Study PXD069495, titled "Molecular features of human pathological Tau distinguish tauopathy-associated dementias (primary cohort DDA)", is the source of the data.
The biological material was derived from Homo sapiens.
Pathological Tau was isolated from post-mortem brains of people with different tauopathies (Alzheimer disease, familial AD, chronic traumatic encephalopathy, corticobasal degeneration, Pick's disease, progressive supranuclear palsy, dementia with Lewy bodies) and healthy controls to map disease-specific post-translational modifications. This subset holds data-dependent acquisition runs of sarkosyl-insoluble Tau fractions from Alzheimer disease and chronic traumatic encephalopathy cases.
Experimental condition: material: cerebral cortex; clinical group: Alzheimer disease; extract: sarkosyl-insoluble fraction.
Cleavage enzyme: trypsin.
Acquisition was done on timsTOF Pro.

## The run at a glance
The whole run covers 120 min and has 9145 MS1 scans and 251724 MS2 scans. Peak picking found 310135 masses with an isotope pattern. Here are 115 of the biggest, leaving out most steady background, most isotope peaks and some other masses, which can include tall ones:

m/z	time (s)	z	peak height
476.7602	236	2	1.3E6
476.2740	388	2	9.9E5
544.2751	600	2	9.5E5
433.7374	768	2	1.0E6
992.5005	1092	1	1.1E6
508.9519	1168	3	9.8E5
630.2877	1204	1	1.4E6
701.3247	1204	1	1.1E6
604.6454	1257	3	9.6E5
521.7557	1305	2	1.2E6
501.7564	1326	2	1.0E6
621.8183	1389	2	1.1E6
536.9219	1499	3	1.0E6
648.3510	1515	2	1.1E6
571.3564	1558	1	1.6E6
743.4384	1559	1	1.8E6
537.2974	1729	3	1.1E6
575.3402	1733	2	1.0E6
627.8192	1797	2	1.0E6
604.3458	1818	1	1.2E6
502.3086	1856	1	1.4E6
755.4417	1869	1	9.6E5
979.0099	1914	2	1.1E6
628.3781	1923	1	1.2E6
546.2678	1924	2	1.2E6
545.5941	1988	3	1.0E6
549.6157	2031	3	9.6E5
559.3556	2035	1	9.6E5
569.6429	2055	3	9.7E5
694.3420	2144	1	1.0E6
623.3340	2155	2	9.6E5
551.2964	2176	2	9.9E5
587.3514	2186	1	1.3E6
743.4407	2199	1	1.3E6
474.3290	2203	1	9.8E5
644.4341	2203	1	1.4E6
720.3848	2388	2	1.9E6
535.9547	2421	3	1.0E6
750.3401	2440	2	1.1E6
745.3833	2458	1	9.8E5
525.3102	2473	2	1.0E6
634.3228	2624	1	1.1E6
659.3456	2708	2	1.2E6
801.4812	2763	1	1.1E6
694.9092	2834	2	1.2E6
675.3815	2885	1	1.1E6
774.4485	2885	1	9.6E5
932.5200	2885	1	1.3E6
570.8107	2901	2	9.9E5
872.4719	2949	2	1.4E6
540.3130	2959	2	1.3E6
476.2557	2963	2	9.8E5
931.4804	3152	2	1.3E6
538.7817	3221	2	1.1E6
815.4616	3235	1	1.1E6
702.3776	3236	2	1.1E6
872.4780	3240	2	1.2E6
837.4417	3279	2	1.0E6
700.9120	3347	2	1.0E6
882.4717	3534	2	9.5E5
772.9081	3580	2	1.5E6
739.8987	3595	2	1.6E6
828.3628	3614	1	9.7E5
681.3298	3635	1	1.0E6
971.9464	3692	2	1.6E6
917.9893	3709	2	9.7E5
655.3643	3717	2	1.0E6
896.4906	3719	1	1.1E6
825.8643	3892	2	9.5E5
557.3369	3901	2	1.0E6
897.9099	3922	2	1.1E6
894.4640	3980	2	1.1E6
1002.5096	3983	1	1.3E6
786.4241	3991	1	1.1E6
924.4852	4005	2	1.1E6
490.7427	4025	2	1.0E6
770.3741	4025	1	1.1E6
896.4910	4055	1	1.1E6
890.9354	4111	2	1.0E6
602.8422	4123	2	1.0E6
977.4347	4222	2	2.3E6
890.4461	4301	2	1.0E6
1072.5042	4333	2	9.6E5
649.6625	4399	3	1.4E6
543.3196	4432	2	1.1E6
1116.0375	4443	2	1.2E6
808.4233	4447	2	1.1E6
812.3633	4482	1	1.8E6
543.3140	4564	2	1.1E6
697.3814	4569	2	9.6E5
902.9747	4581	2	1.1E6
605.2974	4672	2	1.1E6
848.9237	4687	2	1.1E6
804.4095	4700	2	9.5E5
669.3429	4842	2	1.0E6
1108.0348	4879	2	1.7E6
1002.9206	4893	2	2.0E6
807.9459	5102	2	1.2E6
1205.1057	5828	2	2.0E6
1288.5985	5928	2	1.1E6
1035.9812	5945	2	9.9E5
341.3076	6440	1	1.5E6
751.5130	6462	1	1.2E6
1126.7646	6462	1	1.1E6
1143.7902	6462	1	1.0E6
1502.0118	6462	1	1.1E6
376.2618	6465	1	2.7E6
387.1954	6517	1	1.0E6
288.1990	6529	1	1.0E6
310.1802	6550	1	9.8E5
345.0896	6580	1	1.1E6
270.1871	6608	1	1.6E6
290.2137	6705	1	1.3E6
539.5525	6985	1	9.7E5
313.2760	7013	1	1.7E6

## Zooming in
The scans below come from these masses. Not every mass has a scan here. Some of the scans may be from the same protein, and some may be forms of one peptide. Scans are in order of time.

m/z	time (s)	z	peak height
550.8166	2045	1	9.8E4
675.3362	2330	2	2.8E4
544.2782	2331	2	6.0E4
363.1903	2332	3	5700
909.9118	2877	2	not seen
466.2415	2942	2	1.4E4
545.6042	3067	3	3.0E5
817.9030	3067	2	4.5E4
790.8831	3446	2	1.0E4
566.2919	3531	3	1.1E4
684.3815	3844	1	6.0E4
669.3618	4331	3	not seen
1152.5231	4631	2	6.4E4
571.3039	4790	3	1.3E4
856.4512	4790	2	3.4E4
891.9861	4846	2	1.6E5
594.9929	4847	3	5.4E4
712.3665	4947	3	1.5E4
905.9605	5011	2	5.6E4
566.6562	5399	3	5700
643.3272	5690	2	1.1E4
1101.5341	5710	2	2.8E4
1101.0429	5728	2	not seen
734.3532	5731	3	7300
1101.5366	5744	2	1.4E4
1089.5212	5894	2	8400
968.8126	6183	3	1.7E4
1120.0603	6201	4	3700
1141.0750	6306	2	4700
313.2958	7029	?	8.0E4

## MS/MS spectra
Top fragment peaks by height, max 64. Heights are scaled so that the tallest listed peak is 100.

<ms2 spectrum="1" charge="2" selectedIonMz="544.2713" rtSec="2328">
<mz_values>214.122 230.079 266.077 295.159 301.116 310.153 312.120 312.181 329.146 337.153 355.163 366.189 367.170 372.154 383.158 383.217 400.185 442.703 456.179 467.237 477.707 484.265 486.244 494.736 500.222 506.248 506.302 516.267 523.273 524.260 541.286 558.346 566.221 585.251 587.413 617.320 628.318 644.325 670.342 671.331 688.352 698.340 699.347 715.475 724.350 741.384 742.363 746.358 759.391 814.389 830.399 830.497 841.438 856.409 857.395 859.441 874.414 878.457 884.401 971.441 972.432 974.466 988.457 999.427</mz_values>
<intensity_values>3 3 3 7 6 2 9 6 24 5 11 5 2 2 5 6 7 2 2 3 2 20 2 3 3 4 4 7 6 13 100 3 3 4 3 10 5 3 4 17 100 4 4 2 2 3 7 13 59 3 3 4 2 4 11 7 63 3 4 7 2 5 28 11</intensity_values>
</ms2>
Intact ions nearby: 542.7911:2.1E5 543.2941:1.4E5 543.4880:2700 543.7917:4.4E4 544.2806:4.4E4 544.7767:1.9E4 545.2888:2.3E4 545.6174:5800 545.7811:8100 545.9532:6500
Assignments: 312.181: y2, 383.217: y3, 484.265: y4, 541.286: y5, 688.352: y6, 759.391: y7, 874.414: y8, 988.457: y9, 494.736: y9++, 214.122: b2, 329.146: b3, 400.185: b4, 366.189: y3-NH3, 467.237: y4-NH3, 523.273: y5-H2O, 524.260: y5-NH3, 670.342: y6-H2O, 671.331: y6-NH3, 741.384: y7-H2O, 742.363: y7-NH3, 856.409: y8-H2O, 857.395: y8-NH3, 971.441: y9-NH3, 312.120: b3-NH3, 383.158: b4-NH3, 230.079: internal ND, 301.116: internal NDA, 310.153: internal TAH
Best hit: VNDAFGTAHR
P(correct): 99%

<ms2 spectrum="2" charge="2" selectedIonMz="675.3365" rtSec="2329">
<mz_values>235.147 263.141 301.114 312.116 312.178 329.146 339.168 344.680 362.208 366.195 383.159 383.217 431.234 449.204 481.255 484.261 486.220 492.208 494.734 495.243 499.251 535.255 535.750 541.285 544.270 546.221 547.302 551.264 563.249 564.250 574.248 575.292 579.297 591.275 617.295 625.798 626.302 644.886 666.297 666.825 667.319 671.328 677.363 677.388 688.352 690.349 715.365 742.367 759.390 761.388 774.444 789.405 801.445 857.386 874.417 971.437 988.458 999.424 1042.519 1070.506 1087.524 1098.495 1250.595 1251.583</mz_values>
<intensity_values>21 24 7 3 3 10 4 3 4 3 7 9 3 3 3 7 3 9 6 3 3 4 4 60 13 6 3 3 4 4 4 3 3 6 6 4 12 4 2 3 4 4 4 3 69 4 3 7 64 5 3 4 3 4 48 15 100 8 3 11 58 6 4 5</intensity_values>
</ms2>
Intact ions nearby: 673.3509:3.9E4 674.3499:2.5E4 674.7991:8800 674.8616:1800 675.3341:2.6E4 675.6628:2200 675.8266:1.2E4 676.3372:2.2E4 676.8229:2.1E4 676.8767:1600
Against scan 1, this peptide measures about 262.13 Da heavier. The two peak together, so the shorter may have broken off the longer in the ion source. The peaks in common include scan 1's y3, y4, y5, y6, y7, y8, y9 and y9++. Shifted by that mass: that scan's b3 to 591.275 (b5 here).
Assignments: 312.178: y2, 383.217: y3, 484.261: y4, 541.285: y5, 688.352: y6, 344.680: y6++, 759.390: y7, 874.417: y8, 988.458: y9, 494.734: y9++, 1087.524: y10, 544.270: y10++, 1250.595: y11, 625.798: y11++, 263.141: b2, 362.208: b3, 591.275: b5, 366.195: y3-NH3, 671.328: y6-NH3, 742.367: y7-NH3, 857.386: y8-NH3, 971.437: y9-NH3, 486.220: y9-NH3++, 1070.506: y10-NH3, 535.255: y10-H2O++, 535.750: y10-NH3++, 617.295: y11-NH3++, 574.248: b5-NH3, 235.147: a2, 666.825: prec-NH3++, 301.114: internal NDA, 329.146: internal VND, 492.208: internal YVND
Best hit: VYVNDAFGTAHR
P(correct): 99%

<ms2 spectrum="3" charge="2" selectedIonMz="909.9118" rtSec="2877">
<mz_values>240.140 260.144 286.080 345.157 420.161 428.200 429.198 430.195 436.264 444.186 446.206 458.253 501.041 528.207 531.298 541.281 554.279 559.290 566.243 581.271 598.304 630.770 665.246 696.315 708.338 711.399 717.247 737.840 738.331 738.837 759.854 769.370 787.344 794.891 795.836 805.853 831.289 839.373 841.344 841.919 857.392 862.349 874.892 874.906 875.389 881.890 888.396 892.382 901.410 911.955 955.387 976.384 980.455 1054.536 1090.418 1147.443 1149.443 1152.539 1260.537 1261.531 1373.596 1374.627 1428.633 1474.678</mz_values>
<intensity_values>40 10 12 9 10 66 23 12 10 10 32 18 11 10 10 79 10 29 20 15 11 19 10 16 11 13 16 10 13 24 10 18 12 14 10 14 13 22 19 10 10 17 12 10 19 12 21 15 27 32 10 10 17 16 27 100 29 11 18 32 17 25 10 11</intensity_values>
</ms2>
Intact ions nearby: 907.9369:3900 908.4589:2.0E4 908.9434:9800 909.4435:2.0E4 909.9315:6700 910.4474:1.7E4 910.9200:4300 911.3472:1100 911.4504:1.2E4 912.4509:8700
Assignments: 566.243: y4, 738.331: y6, 839.373: y7, 976.384: y8, 1090.418: y10, 1147.443: y11, 1260.537: y12, 630.770: y12++, 1373.596: y13, 1474.678: y14, 737.840: y14++, 345.157: b3, 446.206: b4, 559.290: b5, 980.455: b10, 1152.539: b12, 428.200: b4-H2O, 541.281: b5-H2O, 711.399: b7-H2O, 531.298: a5, 901.410: prec-NH3++
Best hit: GC[Propionamide]ITIIGGGDTATC[Propionamide]C[Propionamide]AK plus a sodium ion in place of a proton (+21.982 Da), site not determined
P(correct): 90%

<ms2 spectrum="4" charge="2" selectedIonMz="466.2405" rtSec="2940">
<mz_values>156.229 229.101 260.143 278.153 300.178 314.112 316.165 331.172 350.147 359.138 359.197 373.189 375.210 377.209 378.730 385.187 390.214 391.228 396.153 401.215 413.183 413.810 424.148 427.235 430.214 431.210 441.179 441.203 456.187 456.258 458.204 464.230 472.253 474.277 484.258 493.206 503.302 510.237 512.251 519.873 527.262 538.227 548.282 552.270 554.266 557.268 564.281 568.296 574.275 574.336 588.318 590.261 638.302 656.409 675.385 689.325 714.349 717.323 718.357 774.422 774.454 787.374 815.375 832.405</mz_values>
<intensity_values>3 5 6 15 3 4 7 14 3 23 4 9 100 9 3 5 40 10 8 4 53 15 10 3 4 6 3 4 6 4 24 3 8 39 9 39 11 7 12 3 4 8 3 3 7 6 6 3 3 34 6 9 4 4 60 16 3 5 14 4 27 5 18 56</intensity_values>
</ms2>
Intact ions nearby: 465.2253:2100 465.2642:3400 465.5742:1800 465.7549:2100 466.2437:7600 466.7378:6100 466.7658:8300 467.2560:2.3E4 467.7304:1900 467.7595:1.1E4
Assignments: 278.153: y2, 375.210: y3, 474.277: y4, 588.318: y5, 832.405: y7, 458.204: b4, 557.268: b5, 260.143: y2-H2O, 718.357: y6-NH3, 815.375: y7-NH3, 441.179: b4-NH3, 316.165: a3, 359.138: internal D[Dehydrated]FN
Best hit: VD[Dehydrated]FNVPMK
P(correct): 90%

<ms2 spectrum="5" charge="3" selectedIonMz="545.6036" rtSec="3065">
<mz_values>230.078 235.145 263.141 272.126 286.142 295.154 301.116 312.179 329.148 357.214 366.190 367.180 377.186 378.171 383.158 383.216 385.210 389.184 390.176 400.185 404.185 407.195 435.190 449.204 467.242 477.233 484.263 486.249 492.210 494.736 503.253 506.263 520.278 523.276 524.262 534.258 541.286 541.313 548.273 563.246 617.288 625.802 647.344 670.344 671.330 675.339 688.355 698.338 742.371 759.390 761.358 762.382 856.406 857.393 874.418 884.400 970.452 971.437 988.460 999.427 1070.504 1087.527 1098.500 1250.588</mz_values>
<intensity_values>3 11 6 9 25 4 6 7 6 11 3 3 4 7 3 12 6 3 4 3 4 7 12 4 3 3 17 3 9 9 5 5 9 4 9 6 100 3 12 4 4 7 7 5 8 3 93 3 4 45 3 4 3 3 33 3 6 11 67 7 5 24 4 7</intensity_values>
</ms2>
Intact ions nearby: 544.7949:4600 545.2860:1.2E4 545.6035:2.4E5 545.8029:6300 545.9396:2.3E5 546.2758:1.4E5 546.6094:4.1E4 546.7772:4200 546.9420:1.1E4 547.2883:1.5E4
Against scan 2, this peptide measures about 285.13 Da heavier. The peaks in common include that scan's y6, y7, y8, y9, y9++, y10, y11 and y11++. Moved by the same mass: that scan's b2 to 548.273 (b5 here), b3 to 647.344 (b6 here).
Assignments: 312.179: y2, 383.216: y3, 484.263: y4, 541.286: y5, 688.355: y6, 759.390: y7, 874.418: y8, 988.460: y9, 494.736: y9++, 1087.527: y10, 1250.588: y11, 625.802: y11++, 675.339: y12++, 761.358: y14++, 286.142: b3, 385.210: b4, 548.273: b5, 647.344: b6, 295.154: y2-NH3, 366.190: y3-NH3, 467.242: y4-NH3, 523.276: y5-H2O, 524.262: y5-NH3, 670.344: y6-H2O, 671.330: y6-NH3, 742.371: y7-NH3, 856.406: y8-H2O, 857.393: y8-NH3, 970.452: y9-H2O, 971.437: y9-NH3, 1070.504: y10-NH3, 617.288: y11-NH3++, 357.214: a4, 520.278: a5, 230.078: internal ND, 235.145: internal VY-CO, 263.141: internal VY, 272.126: internal GDV, 301.116: internal NDA, 329.148: internal VND, 377.186: internal YVN, 400.185: internal VNDA, 435.190: internal GDVY, 477.233: internal DVYV, 492.210: internal YVND
Best hit: LGDVYVNDAFGTAHR
P(correct): 99%

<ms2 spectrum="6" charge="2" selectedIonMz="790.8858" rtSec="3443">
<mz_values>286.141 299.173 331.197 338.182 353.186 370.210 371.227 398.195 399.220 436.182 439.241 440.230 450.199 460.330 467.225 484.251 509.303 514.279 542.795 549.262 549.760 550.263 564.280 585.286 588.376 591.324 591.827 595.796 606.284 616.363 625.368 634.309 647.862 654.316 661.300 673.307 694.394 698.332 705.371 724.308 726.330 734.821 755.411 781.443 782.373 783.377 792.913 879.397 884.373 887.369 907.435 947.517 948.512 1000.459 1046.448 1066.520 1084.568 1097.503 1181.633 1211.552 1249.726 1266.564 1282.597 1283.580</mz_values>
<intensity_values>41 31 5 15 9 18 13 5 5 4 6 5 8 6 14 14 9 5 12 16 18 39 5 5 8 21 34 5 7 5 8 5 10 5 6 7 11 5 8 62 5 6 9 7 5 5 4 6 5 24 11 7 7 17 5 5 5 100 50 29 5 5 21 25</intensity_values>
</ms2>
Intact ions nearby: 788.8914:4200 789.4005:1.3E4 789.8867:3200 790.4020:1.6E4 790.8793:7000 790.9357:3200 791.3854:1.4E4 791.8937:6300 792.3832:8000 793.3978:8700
Assignments: 338.182: y2, 550.263: y4, 724.308: y5, 887.369: y6, 1000.459: y7, 1097.503: y8, 549.262: y8++, 1211.552: y9, 606.284: y9++, 1282.597: y10, 698.332: y11++, 299.173: b3, 370.210: b4, 484.251: b5, 694.394: b7, 436.182: y3-NH3, 353.186: b4-NH3, 467.225: b5-NH3, 564.280: b6-NH3, 782.373: prec-NH3++, 549.760: y8++ isotope
Best hit: NALANPLYC[Propionamide]PDYR
P(correct): 99%

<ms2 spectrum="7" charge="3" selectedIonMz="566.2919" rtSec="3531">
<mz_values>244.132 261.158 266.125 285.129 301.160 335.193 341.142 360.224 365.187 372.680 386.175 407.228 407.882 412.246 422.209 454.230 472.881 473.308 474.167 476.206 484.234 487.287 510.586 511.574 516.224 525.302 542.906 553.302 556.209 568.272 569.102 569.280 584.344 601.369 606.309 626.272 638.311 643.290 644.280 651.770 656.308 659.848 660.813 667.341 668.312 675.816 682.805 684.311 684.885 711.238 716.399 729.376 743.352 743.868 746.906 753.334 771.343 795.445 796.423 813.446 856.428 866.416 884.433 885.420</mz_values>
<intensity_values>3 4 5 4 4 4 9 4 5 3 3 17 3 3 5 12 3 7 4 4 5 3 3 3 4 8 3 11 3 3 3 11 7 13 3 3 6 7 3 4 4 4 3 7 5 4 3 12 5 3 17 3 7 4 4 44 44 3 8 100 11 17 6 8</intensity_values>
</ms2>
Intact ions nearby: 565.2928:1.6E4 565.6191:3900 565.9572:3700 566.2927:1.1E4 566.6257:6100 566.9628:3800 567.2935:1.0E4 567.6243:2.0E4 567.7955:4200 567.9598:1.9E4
Assignments: 261.158: y2, 360.224: y3, 473.308: y4, 601.369: y5, 716.399: y6, 813.446: y7, 407.228: y7++, 266.125: b3, 422.209: b5, 569.280: b6, 684.311: b7, 771.343: b8, 386.175: b8++, 884.433: b9, 244.132: y2-NH3, 584.344: y5-NH3, 795.445: y7-H2O, 796.423: y7-NH3, 753.334: b8-H2O, 866.416: b9-H2O, 660.813: b13-NH3++, 743.352: a8, 856.428: a9, 454.230: internal LPDQ, 553.302: internal PDQLV, 667.341: internal PDQLVN
Best hit: AGHVGFDSLPDQLVNK
P(correct): 99%

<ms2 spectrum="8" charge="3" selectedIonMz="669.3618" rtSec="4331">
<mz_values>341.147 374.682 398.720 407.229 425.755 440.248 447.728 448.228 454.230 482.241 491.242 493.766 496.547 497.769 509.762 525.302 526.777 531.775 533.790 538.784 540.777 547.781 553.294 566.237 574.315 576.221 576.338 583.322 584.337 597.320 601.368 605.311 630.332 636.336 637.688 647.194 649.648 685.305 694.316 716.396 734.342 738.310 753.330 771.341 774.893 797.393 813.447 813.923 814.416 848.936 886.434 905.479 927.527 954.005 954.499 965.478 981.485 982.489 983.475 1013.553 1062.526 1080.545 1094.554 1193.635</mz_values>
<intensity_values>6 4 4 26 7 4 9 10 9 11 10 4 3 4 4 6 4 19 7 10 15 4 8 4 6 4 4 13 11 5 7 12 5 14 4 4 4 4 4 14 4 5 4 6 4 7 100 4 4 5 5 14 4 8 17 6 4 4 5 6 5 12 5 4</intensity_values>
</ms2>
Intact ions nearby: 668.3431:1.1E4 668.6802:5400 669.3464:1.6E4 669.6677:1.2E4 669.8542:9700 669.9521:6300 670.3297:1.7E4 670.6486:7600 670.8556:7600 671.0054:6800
Relative to scan 7, the neutral mass is about 309.21 Da heavier. The peaks in common include that scan's y5, y6, y7 and y7++. Shifted by that mass, divided by the ion's charge: scan 7's b8 to 1080.545 (b11 here), b8++ to 540.777 (b11++ here), b9 to 1193.635 (b12 here).
Assignments: 601.368: y5, 716.396: y6, 813.447: y7, 407.229: y7++, 848.936: y16++, 905.479: y17++, 954.005: y18++, 636.336: y18+++, 1080.545: b11, 540.777: b11++, 1193.635: b12, 597.320: b12++, 584.337: y5-NH3, 531.775: b11-H2O++, 341.147: internal PDQ, 454.230: internal LPDQ, 954.499: y18++ isotope
Best hit: VPLAGHVGFDSLPDQLVNK
P(correct): 90%

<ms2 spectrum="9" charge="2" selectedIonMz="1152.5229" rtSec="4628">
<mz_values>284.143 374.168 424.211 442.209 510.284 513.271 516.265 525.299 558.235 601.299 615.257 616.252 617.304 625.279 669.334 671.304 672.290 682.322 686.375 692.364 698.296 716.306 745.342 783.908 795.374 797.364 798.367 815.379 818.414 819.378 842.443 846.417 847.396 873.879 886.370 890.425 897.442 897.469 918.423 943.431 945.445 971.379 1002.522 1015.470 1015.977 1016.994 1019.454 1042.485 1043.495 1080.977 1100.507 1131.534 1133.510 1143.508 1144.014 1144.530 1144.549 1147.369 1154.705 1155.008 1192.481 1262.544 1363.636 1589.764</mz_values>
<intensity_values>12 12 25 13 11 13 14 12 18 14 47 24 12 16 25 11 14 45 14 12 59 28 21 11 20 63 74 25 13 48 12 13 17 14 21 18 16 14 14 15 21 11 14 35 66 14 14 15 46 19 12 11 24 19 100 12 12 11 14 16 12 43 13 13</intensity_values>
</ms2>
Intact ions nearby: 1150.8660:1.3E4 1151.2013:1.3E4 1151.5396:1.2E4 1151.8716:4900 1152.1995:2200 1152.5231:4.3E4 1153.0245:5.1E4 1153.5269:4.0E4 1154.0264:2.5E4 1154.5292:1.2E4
Assignments: 682.322: y5, 819.378: y6, 890.425: y7, 1019.454: y8, 1133.510: y9, 1262.544: y10, 745.342: y12++, 1015.470: y17++, 558.235: b4, 615.257: b5, 716.306: b6, 815.379: b7, 943.431: b8, 1042.485: b9, 698.296: b6-H2O, 797.364: b7-H2O, 1143.508: prec-H2O++, 1144.014: prec-NH3++, 442.209: internal PWGT, 669.334: internal PWGTVQ, 1015.977: y17++ isotope
Best hit: [Gln->pyro-Glu]-QYPWGTVQVENEAHC[Propionamide]DFVK
P(correct): 99%

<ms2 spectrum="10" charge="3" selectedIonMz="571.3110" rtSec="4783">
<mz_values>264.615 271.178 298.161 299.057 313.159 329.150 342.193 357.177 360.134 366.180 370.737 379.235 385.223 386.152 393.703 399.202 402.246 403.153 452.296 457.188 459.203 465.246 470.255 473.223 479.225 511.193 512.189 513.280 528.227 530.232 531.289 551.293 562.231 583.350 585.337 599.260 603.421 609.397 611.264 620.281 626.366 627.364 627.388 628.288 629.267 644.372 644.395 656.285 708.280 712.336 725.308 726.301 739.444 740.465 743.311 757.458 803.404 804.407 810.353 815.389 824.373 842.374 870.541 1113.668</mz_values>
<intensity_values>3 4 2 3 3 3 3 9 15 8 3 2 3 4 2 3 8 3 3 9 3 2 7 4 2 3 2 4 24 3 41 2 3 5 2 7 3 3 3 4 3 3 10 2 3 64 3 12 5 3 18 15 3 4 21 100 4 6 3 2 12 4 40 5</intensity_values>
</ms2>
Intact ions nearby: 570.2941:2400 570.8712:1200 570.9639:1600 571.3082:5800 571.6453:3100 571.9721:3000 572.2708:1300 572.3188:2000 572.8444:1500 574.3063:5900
Assignments: 402.246: y3, 531.289: y4, 644.372: y5, 757.458: y6, 379.235: y6++, 870.541: y7, 1113.668: y10, 360.134: b3, 457.188: b4, 528.227: b5, 599.260: b6, 656.285: b7, 743.311: b8, 842.374: b9, 271.178: y2-NH3, 385.223: y3-NH3, 513.280: y4-H2O, 626.366: y5-H2O, 739.444: y6-H2O, 511.193: b5-NH3, 725.308: b8-H2O, 824.373: b9-H2O, 628.288: a7, 357.177: internal LEN
Best hit: C[Propionamide]ANPAAGSVILLENLR
P(correct): 99%

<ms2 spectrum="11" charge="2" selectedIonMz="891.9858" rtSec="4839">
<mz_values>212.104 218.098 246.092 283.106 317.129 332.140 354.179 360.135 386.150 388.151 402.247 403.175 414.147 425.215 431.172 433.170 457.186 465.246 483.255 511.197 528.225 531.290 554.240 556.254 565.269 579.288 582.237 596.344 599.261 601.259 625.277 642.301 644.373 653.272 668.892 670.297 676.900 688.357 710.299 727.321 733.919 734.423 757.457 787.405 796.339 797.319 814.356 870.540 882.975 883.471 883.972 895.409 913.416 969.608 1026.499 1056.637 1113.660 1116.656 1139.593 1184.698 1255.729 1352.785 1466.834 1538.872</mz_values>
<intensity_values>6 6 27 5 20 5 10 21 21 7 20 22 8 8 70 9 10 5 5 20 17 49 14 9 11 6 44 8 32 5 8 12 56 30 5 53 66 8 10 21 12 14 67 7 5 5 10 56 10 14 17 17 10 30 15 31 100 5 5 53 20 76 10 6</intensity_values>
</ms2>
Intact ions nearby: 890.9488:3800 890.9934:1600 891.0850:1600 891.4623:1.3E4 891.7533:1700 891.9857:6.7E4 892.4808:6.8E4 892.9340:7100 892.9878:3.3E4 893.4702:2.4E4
Relative to scan 10, the neutral mass is about 71.05 Da heavier. Recurring here: that scan's y3, y4, y5, y6, y7 and y10. Shifted by that mass: scan 10's b3 to 431.172 (b4 here), b4 to 528.225 (b5 here), b5 to 599.261 (b6 here), b6 to 670.297 (b7 here), b7 to 727.321 (b8 here).
Assignments: 402.247: y3, 531.290: y4, 644.373: y5, 757.457: y6, 870.540: y7, 969.608: y8, 1056.637: y9, 1113.660: y10, 1184.698: y11, 1255.729: y12, 1352.785: y13, 676.900: y13++, 1466.834: y14, 733.919: y14++, 246.092: b2, 317.129: b3, 431.172: b4, 528.225: b5, 599.261: b6, 670.297: b7, 727.321: b8, 814.356: b9, 913.416: b10, 1026.499: b11, 1139.593: b12, 414.147: b4-NH3, 511.197: b5-NH3, 582.237: b6-NH3, 653.272: b7-NH3, 710.299: b8-NH3, 796.339: b9-H2O, 797.319: b9-NH3, 895.409: b10-H2O, 218.098: a2, 403.175: a4, 642.301: a7, 882.975: prec-H2O++, 883.471: prec-NH3++, 212.104: internal NP, 354.179: internal ANPA, 360.135: internal C[Propionamide]AN, 457.186: internal C[Propionamide]ANP, 483.255: internal PAAGSV, 734.423: y14++ isotope, 883.972: prec-NH3++ isotope
Best hit: AC[Propionamide]ANPAAGSVILLENLR
P(correct): 99%

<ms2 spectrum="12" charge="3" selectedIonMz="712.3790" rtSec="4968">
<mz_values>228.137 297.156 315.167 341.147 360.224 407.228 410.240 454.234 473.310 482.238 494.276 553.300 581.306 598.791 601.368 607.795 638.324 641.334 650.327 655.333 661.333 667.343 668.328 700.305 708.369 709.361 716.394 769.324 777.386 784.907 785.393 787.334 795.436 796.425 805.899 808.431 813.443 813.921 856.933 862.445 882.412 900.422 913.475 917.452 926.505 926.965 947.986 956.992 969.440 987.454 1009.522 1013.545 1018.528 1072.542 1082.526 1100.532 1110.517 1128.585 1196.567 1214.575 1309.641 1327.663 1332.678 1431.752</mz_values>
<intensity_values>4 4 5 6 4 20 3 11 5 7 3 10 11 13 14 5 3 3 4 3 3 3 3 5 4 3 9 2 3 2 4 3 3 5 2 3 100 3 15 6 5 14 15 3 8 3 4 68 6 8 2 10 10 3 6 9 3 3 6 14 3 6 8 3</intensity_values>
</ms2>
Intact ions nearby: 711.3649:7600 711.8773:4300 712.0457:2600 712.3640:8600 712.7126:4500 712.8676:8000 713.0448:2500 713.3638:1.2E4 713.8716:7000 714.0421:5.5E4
Against scan 8, the neutral mass is about 129.05 Da heavier. Recurring here: scan 8's y5, y6, y7 and y7++.
Assignments: 360.224: y3, 473.310: y4, 601.368: y5, 716.394: y6, 813.443: y7, 407.228: y7++, 1013.545: y9, 1128.585: y10, 638.324: y11++, 1332.678: y12, 1431.752: y13, 784.907: y14++, 795.436: y7-H2O, 796.425: y7-NH3, 341.147: internal PDQ, 553.300: internal PDQLV, 667.343: internal PDQLVN
Best hit: [Formyl]-TVPLAGHVGFDSLPDQLVNK
P(correct): 85%

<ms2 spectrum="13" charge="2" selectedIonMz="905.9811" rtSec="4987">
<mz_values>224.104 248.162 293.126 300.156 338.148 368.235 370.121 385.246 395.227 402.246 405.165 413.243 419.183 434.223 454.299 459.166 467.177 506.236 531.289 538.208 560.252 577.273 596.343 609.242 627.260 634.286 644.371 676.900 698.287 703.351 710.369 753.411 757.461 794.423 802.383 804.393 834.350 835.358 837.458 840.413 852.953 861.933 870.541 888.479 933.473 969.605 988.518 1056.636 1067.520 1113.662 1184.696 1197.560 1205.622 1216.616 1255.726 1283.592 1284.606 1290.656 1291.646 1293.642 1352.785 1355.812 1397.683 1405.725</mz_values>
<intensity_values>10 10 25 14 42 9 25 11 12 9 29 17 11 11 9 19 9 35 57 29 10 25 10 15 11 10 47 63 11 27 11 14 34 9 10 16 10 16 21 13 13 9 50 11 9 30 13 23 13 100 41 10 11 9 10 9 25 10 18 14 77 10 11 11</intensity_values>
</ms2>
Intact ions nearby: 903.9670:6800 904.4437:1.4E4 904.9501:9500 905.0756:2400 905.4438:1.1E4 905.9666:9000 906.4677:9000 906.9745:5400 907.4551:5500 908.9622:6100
Against scan 11, the neutral mass is about 27.99 Da heavier. The peaks in common include scan 11's y7, y8, y9, y10, y11, y12, y13 and y13++. Shifted by that mass: that scan's b4 to 459.166, b6 to 627.260, b7 to 698.287.
Assignments: 402.246: y3, 531.289: y4, 644.371: y5, 757.461: y6, 870.541: y7, 969.605: y8, 1056.636: y9, 1113.662: y10, 1184.696: y11, 1255.726: y12, 1352.785: y13, 676.900: y13++, 459.166: b4, 627.260: b6, 698.287: b7, 538.208: b5-H2O, 609.242: b6-H2O
Best hit: [Formyl]-AC[Propionamide]ANPAAGSVILLENLR
P(correct): 85%

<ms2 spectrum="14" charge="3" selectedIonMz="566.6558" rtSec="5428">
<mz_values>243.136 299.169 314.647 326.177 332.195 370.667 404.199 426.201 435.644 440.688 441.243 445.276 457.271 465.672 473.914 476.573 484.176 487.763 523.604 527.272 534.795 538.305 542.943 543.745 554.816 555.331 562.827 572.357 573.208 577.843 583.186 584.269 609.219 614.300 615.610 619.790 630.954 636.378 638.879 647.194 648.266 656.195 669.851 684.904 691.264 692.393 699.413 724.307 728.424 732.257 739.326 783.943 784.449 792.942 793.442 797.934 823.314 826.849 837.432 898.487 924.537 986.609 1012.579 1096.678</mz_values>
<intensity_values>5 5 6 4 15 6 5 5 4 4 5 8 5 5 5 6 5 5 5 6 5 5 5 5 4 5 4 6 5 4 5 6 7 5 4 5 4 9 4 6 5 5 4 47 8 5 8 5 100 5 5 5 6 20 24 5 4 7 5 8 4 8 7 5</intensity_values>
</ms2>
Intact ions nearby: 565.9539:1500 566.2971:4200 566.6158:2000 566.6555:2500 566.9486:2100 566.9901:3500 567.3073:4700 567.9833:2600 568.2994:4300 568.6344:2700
Assignments: 332.195: y4, 445.276: y5, 986.609: y10, 636.378: y12++, 684.904: y13++, 728.424: y14++, 792.942: y15++, 243.136: b2, 783.943: y15-H2O++, 784.449: y15-H2O++ isotope, 793.442: y15++ isotope
Best hit: LESPERPFLAILGGAK
P(correct): 90%

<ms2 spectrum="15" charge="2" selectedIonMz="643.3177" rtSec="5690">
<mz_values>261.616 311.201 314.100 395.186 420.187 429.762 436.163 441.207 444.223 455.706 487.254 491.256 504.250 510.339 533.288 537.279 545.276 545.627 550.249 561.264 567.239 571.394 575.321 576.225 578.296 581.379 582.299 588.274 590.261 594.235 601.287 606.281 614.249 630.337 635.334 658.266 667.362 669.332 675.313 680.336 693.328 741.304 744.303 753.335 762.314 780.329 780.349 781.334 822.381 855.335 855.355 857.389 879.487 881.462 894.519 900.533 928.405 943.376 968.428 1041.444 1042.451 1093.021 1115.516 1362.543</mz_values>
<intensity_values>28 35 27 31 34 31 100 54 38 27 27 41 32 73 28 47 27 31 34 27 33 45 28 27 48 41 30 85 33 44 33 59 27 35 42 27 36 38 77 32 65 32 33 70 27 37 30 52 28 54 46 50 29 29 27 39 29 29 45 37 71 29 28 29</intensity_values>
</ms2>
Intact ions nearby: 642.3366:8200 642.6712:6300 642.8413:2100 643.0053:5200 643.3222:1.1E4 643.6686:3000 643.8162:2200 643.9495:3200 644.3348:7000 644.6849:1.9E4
Assignments: 680.336: y5, 606.281: b6, 780.329: b7, 1041.444: b9, 441.207: b5-H2O, 588.274: b6-H2O, 762.314: b7-H2O, 578.296: a6
Best hit: SVSQGFC[Propionamide]FNIL
P(correct): 55%

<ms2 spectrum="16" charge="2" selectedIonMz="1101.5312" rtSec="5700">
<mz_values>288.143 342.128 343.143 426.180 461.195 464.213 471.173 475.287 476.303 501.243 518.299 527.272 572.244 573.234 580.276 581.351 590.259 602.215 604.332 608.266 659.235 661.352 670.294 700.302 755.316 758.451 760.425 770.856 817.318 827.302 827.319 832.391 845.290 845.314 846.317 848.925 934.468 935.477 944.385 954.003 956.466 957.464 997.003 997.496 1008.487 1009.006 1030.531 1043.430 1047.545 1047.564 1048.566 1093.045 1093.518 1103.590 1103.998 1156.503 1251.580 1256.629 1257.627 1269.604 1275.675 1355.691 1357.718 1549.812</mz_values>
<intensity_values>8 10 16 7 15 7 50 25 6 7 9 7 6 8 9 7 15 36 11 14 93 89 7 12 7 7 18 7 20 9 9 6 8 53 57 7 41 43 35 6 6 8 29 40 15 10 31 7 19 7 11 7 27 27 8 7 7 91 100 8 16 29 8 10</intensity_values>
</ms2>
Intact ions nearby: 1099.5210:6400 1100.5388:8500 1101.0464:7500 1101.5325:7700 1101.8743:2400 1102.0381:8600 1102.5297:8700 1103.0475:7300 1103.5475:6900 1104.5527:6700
Assignments: 475.287: y5, 604.332: y6, 661.352: y7, 760.425: y8, 934.468: y9, 1047.545: y10, 1275.675: y12, 1008.487: y18++, 1030.531: y10-NH3, 956.466: y17-NH3++, 1251.580: b11-NH3, 935.477: y9 isotope
Best hit: SVSQGFC[Propionamide]FN[Deamidated]ILC[Propionamide]VGETGLGK
P(correct): 85%

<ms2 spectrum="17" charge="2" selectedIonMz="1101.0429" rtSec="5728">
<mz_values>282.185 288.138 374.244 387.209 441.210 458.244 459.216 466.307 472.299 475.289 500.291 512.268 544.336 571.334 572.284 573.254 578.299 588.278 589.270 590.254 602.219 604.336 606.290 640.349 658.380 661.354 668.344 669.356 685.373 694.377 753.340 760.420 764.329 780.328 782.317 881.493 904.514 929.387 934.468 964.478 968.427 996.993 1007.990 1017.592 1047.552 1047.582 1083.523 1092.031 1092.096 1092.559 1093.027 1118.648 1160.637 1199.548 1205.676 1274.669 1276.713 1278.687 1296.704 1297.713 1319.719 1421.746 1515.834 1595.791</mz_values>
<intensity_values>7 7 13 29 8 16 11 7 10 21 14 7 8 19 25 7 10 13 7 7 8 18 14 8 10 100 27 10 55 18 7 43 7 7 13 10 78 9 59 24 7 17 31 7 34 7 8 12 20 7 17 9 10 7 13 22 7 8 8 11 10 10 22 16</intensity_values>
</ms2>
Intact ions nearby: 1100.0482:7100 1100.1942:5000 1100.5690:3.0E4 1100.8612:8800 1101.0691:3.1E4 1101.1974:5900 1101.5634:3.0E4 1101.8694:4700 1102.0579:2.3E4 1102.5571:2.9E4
Compared with scan 16, the neutral mass is about 0.98 Da lighter. Shared peaks include scan 16's y5, y6, y7, y8, y9 and y10. Moved by the same mass, divided by the ion's charge: scan 16's y18++ to 1007.990.
Assignments: 374.244: y4, 475.289: y5, 604.336: y6, 661.354: y7, 760.420: y8, 934.468: y9, 1047.552: y10, 1160.637: y11, 1274.669: y12, 1421.746: y13, 1595.791: y14, 964.478: y17++, 1007.990: y18++, 459.216: b5, 606.290: b6, 780.328: b7, 441.210: b5-H2O, 588.278: b6-H2O, 589.270: b6-NH3, 578.299: a6, 1092.031: prec-H2O++, 288.138: internal LC[Propionamide], 387.209: internal LC[Propionamide]V, 500.291: internal ILC[Propionamide]V
Best hit: SVSQGFC[Propionamide]FNILC[Propionamide]VGETGLGK
P(correct): 99%

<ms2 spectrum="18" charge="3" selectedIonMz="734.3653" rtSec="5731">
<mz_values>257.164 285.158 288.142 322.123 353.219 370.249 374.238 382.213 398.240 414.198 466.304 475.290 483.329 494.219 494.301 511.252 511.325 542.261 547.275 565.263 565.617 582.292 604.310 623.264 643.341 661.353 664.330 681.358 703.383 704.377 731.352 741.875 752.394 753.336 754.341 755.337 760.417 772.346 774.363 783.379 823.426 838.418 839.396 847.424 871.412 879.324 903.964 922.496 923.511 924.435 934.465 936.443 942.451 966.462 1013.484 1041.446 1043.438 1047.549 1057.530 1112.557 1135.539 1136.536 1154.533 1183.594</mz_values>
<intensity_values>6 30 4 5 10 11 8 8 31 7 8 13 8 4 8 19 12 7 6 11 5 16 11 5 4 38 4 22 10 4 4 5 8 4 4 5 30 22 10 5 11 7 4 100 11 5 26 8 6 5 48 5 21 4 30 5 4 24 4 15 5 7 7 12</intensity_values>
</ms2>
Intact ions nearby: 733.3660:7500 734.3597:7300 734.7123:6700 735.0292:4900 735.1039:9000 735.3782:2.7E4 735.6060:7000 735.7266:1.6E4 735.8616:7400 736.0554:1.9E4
The same neutral mass as scan 17, at another charge and at about the same time. Shared peaks include scan 17's y4, y5, y7, y8, y9 and y10.
Assignments: 374.238: y4, 475.290: y5, 661.353: y7, 760.417: y8, 934.465: y9, 1047.549: y10, 1057.530: y19++, 1041.446: b9, 1154.533: b10, 643.341: y7-H2O
Best hit: SVSQGFC[Propionamide]FNILC[Propionamide]VGETGLGK
P(correct): 90%

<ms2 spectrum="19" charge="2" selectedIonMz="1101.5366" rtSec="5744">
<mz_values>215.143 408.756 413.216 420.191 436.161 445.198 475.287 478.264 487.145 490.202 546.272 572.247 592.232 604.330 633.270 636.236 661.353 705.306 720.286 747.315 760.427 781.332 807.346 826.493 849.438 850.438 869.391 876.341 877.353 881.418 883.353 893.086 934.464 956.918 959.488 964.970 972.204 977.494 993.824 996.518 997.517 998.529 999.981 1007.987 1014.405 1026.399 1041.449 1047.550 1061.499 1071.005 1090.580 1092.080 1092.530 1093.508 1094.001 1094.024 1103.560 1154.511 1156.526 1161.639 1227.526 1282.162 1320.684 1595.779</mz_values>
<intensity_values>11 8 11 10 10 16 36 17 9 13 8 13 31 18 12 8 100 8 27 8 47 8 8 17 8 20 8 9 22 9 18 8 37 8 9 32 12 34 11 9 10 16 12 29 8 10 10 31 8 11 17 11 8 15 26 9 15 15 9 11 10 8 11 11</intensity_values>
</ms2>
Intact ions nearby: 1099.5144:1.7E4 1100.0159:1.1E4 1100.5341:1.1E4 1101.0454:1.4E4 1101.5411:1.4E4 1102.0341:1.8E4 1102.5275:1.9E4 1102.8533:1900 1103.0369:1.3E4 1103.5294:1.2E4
Assignments: 475.287: y5, 604.330: y6, 661.353: y7, 760.427: y8, 934.464: y9, 1047.550: y10, 1595.779: y14, 1007.987: y18++, 1041.449: b9, 1092.530: prec-NH3++, 436.161: internal C[Propionamide]FN
Best hit: SVSQGFC[Propionamide]FNILC[Propionamide]VGETGLGK at M+1
P(correct): 85%

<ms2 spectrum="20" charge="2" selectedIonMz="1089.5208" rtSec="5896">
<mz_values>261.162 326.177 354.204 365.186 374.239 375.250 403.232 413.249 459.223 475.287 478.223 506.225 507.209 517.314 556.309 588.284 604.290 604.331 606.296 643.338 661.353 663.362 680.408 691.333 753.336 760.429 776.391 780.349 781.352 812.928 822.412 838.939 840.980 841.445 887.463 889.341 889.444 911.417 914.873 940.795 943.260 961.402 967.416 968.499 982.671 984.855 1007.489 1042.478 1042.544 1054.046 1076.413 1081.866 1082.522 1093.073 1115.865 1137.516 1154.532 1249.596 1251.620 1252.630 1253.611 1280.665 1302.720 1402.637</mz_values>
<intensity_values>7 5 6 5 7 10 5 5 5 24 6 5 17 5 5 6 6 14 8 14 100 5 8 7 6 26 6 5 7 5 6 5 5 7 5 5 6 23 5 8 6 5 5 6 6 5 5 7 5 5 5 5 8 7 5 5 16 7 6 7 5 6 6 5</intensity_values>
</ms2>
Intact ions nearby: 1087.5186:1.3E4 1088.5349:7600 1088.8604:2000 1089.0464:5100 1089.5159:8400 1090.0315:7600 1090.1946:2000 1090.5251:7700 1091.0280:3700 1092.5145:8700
Relative to scan 17, this peptide measures about 23.04 Da lighter. Recurring here: scan 17's b5, b6, y4, y5, y6, y7 and y8. Moved by the same mass: that scan's y9 to 911.417, y12 to 1251.620.
Assignments: 374.239: y4, 475.287: y5, 604.331: y6, 661.353: y7, 760.429: y8, 911.417: y9, 1251.620: y12, 459.223: b5, 606.296: b6, 780.349: b7, 1154.532: b10, 643.338: y7-H2O, 1007.489: y10-NH3, 691.333: y13-NH3++, 588.284: b6-H2O, 1137.516: b10-NH3, 1249.596: b11-H2O, 1252.630: y12 isotope
Best hit: SVSQGFC[Propionamide]FNILC[Trioxidation]VGETGLGK
P(correct): 90%

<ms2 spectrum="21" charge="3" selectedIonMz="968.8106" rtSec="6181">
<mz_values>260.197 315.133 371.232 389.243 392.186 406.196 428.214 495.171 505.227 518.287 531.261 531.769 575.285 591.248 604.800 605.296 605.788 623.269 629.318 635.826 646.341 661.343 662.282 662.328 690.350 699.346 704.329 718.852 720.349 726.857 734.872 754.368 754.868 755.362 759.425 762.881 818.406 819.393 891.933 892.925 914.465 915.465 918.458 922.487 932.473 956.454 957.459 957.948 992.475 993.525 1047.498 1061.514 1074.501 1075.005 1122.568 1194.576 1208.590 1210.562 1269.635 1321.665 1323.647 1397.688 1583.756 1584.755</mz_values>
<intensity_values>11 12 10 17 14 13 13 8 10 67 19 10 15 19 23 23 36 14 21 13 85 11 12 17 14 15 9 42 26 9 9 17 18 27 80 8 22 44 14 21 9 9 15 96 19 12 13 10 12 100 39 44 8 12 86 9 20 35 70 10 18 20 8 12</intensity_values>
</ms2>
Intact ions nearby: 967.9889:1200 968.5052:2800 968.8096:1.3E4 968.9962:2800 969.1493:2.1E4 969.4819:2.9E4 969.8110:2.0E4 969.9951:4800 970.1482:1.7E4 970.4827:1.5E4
Assignments: 260.197: y2, 389.243: y3, 518.287: y4, 646.341: y5, 759.425: y6, 922.487: y7, 993.525: y8, 1122.568: y9, 1269.635: y10, 1397.688: y11, 699.346: y11++, 734.872: y12++, 1583.756: y13, 495.171: b4, 623.269: b5, 932.473: b8, 1061.514: b9, 531.261: b9++, 1208.590: b10, 604.800: b10++, 1321.665: b11, 661.343: b11++, 718.852: b12++, 754.368: b13++, 818.406: b14++, 891.933: b15++, 956.454: b16++, 371.232: y3-H2O, 629.318: y5-NH3, 690.350: y11-H2O++, 914.465: b8-H2O, 428.214: internal IDAQ, 505.227: internal EFID, 754.868: b13++ isotope, 915.465: b8-H2O isotope, 1584.755: y13 isotope
Best hit: EDSYKPIVEFIDAQFEAYLQEELK
P(correct): 98%

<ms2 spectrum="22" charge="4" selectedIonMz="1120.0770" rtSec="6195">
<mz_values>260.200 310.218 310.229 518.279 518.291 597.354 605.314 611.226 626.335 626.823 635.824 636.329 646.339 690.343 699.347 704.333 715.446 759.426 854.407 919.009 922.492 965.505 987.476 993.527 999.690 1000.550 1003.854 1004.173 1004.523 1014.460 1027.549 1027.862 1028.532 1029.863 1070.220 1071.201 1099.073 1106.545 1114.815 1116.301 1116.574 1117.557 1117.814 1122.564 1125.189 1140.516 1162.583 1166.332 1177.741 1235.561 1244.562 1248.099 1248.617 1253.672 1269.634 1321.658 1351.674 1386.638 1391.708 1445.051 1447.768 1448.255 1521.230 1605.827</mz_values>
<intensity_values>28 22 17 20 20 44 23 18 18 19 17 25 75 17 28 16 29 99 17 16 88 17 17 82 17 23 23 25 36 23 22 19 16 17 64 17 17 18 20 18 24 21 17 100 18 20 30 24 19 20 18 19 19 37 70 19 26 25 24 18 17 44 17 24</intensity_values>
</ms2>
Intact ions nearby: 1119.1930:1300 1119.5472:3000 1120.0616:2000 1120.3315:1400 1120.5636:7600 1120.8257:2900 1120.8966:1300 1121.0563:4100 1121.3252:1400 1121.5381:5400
Against scan 21, the neutral mass is about 1572.87 Da heavier. Recurring here: scan 21's y4, y5, y6, y7, y8, y9, y10 and y11++. Moved by the same mass, divided by the ion's charge: that scan's b11++ to 1447.768 (b26++ here).
Assignments: 260.200: y2, 518.279: y4, 646.339: y5, 759.426: y6, 922.492: y7, 993.527: y8, 1122.564: y9, 1269.634: y10, 699.347: y11++, 1447.768: b26++, 965.505: b26+++, 1003.854: b27+++, 1027.549: b28+++, 1070.220: b29+++, 690.343: y11-H2O++, 1321.658: y22-H2O++, 310.218: b3-H2O, 597.354: b6-H2O
Best hit: LTIVSTVGFGDQINKEDSYKPIVEFIDAQFEAYLQEELK
P(correct): 90%

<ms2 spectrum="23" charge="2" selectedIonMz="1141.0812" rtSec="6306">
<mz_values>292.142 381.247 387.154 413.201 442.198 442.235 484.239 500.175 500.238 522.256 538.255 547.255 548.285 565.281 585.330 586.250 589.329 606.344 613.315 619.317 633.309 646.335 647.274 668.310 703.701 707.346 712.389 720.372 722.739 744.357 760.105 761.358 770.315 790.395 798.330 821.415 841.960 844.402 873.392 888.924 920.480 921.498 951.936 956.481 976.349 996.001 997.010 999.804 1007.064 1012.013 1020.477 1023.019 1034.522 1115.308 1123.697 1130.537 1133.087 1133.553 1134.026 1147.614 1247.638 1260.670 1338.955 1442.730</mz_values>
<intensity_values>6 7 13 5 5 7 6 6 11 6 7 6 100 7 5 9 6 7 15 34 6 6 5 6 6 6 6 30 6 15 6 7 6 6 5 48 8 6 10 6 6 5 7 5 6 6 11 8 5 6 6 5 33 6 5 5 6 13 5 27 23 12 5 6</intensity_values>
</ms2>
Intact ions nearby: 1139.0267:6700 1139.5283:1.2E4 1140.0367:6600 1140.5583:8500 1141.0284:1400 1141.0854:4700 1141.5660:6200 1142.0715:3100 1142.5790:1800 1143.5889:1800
Assignments: 548.285: y4, 619.317: y5, 720.372: y6, 821.415: y7, 920.480: y8, 1034.522: y9, 1147.614: y10, 1260.670: y11, 387.154: b4, 500.238: b5, 613.315: b6, 744.357: b7, 873.392: b8, 1020.477: b9, 1133.553: b10, 996.001: y17-H2O++, 1442.730: b13-NH3
Best hit: GDVDILMEFLLNVTTAPEFR at M+1
P(correct): 90%

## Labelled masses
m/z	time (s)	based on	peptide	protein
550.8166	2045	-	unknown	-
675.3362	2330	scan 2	VYVNDAFGTAHR	PGK1 (or a close relative)
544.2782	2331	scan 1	VNDAFGTAHR	PGK1 (or a close relative)
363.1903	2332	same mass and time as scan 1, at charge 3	VNDAFGTAHR	PGK1 (or a close relative)
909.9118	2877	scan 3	GC[Propionamide]ITIIGGGDTATC[Propionamide]C[Propionamide]AK plus a sodium ion in place of a proton (+21.982 Da), site not determined	PGK1
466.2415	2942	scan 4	VD[Dehydrated]FNVPMK	PGK1 (or a close relative)
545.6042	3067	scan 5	LGDVYVNDAFGTAHR	PGK1 (or a close relative)
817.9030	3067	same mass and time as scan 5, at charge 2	LGDVYVNDAFGTAHR	PGK1 (or a close relative)
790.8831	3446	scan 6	NALANPLYC[Propionamide]PDYR	UQCRC2
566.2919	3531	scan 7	AGHVGFDSLPDQLVNK	SEPTIN6
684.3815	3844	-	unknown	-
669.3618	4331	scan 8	VPLAGHVGFDSLPDQLVNK	SEPTIN6
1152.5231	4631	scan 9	[Gln->pyro-Glu]-QYPWGTVQVENEAHC[Propionamide]DFVK	SEPTIN6
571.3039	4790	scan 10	C[Propionamide]ANPAAGSVILLENLR	PGK1
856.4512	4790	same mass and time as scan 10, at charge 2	C[Propionamide]ANPAAGSVILLENLR	PGK1
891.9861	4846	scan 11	AC[Propionamide]ANPAAGSVILLENLR	PGK1
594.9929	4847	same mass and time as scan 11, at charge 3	AC[Propionamide]ANPAAGSVILLENLR	PGK1
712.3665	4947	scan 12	[Formyl]-TVPLAGHVGFDSLPDQLVNK	SEPTIN6
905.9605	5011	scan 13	[Formyl]-AC[Propionamide]ANPAAGSVILLENLR	PGK1
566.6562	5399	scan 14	LESPERPFLAILGGAK	PGK1
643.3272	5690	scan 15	SVSQGFC[Propionamide]FNIL (uncertain)	SEPTIN6, if the peptide is right
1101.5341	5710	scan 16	SVSQGFC[Propionamide]FN[Deamidated]ILC[Propionamide]VGETGLGK	SEPTIN6
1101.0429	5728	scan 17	SVSQGFC[Propionamide]FNILC[Propionamide]VGETGLGK	SEPTIN6
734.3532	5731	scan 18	SVSQGFC[Propionamide]FNILC[Propionamide]VGETGLGK	SEPTIN6
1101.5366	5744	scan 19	SVSQGFC[Propionamide]FNILC[Propionamide]VGETGLGK at M+1	SEPTIN6
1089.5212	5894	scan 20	SVSQGFC[Propionamide]FNILC[Trioxidation]VGETGLGK	SEPTIN6
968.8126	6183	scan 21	EDSYKPIVEFIDAQFEAYLQEELK	SEPTIN6
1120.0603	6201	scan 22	LTIVSTVGFGDQINKEDSYKPIVEFIDAQFEAYLQEELK	SEPTIN6
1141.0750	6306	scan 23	GDVDILMEFLLNVTTAPEFR at M+1	UQCRC2
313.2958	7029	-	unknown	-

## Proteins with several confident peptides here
- Scans 1, 2, 3, 4, 5, 10, 11, 13 and 14: 8 peptides of Phosphoglycerate kinase 1 (PGK1, P00558). These scans cover residues 23-30, 107-123, 157-171, 201-216 and 366-382 of its 417 residues. 4 of the peptides could also come from a close relative.
- Scans 6 and 23: 2 peptides of Cytochrome b-c1 complex subunit 2, mitochondrial (UQCRC2, P22695). These scans cover residues 128-147 and 184-196 of its 453 residues.
- Scans 7, 8, 9, 12, 16, 17, 18, 19, 20, 21 and 22: 7 peptides of Septin-6 (SEPTIN6, Q14141). These scans cover residues 16-55, 97-135 and 255-273 of its 434 residues. Scan 15 may belong here too.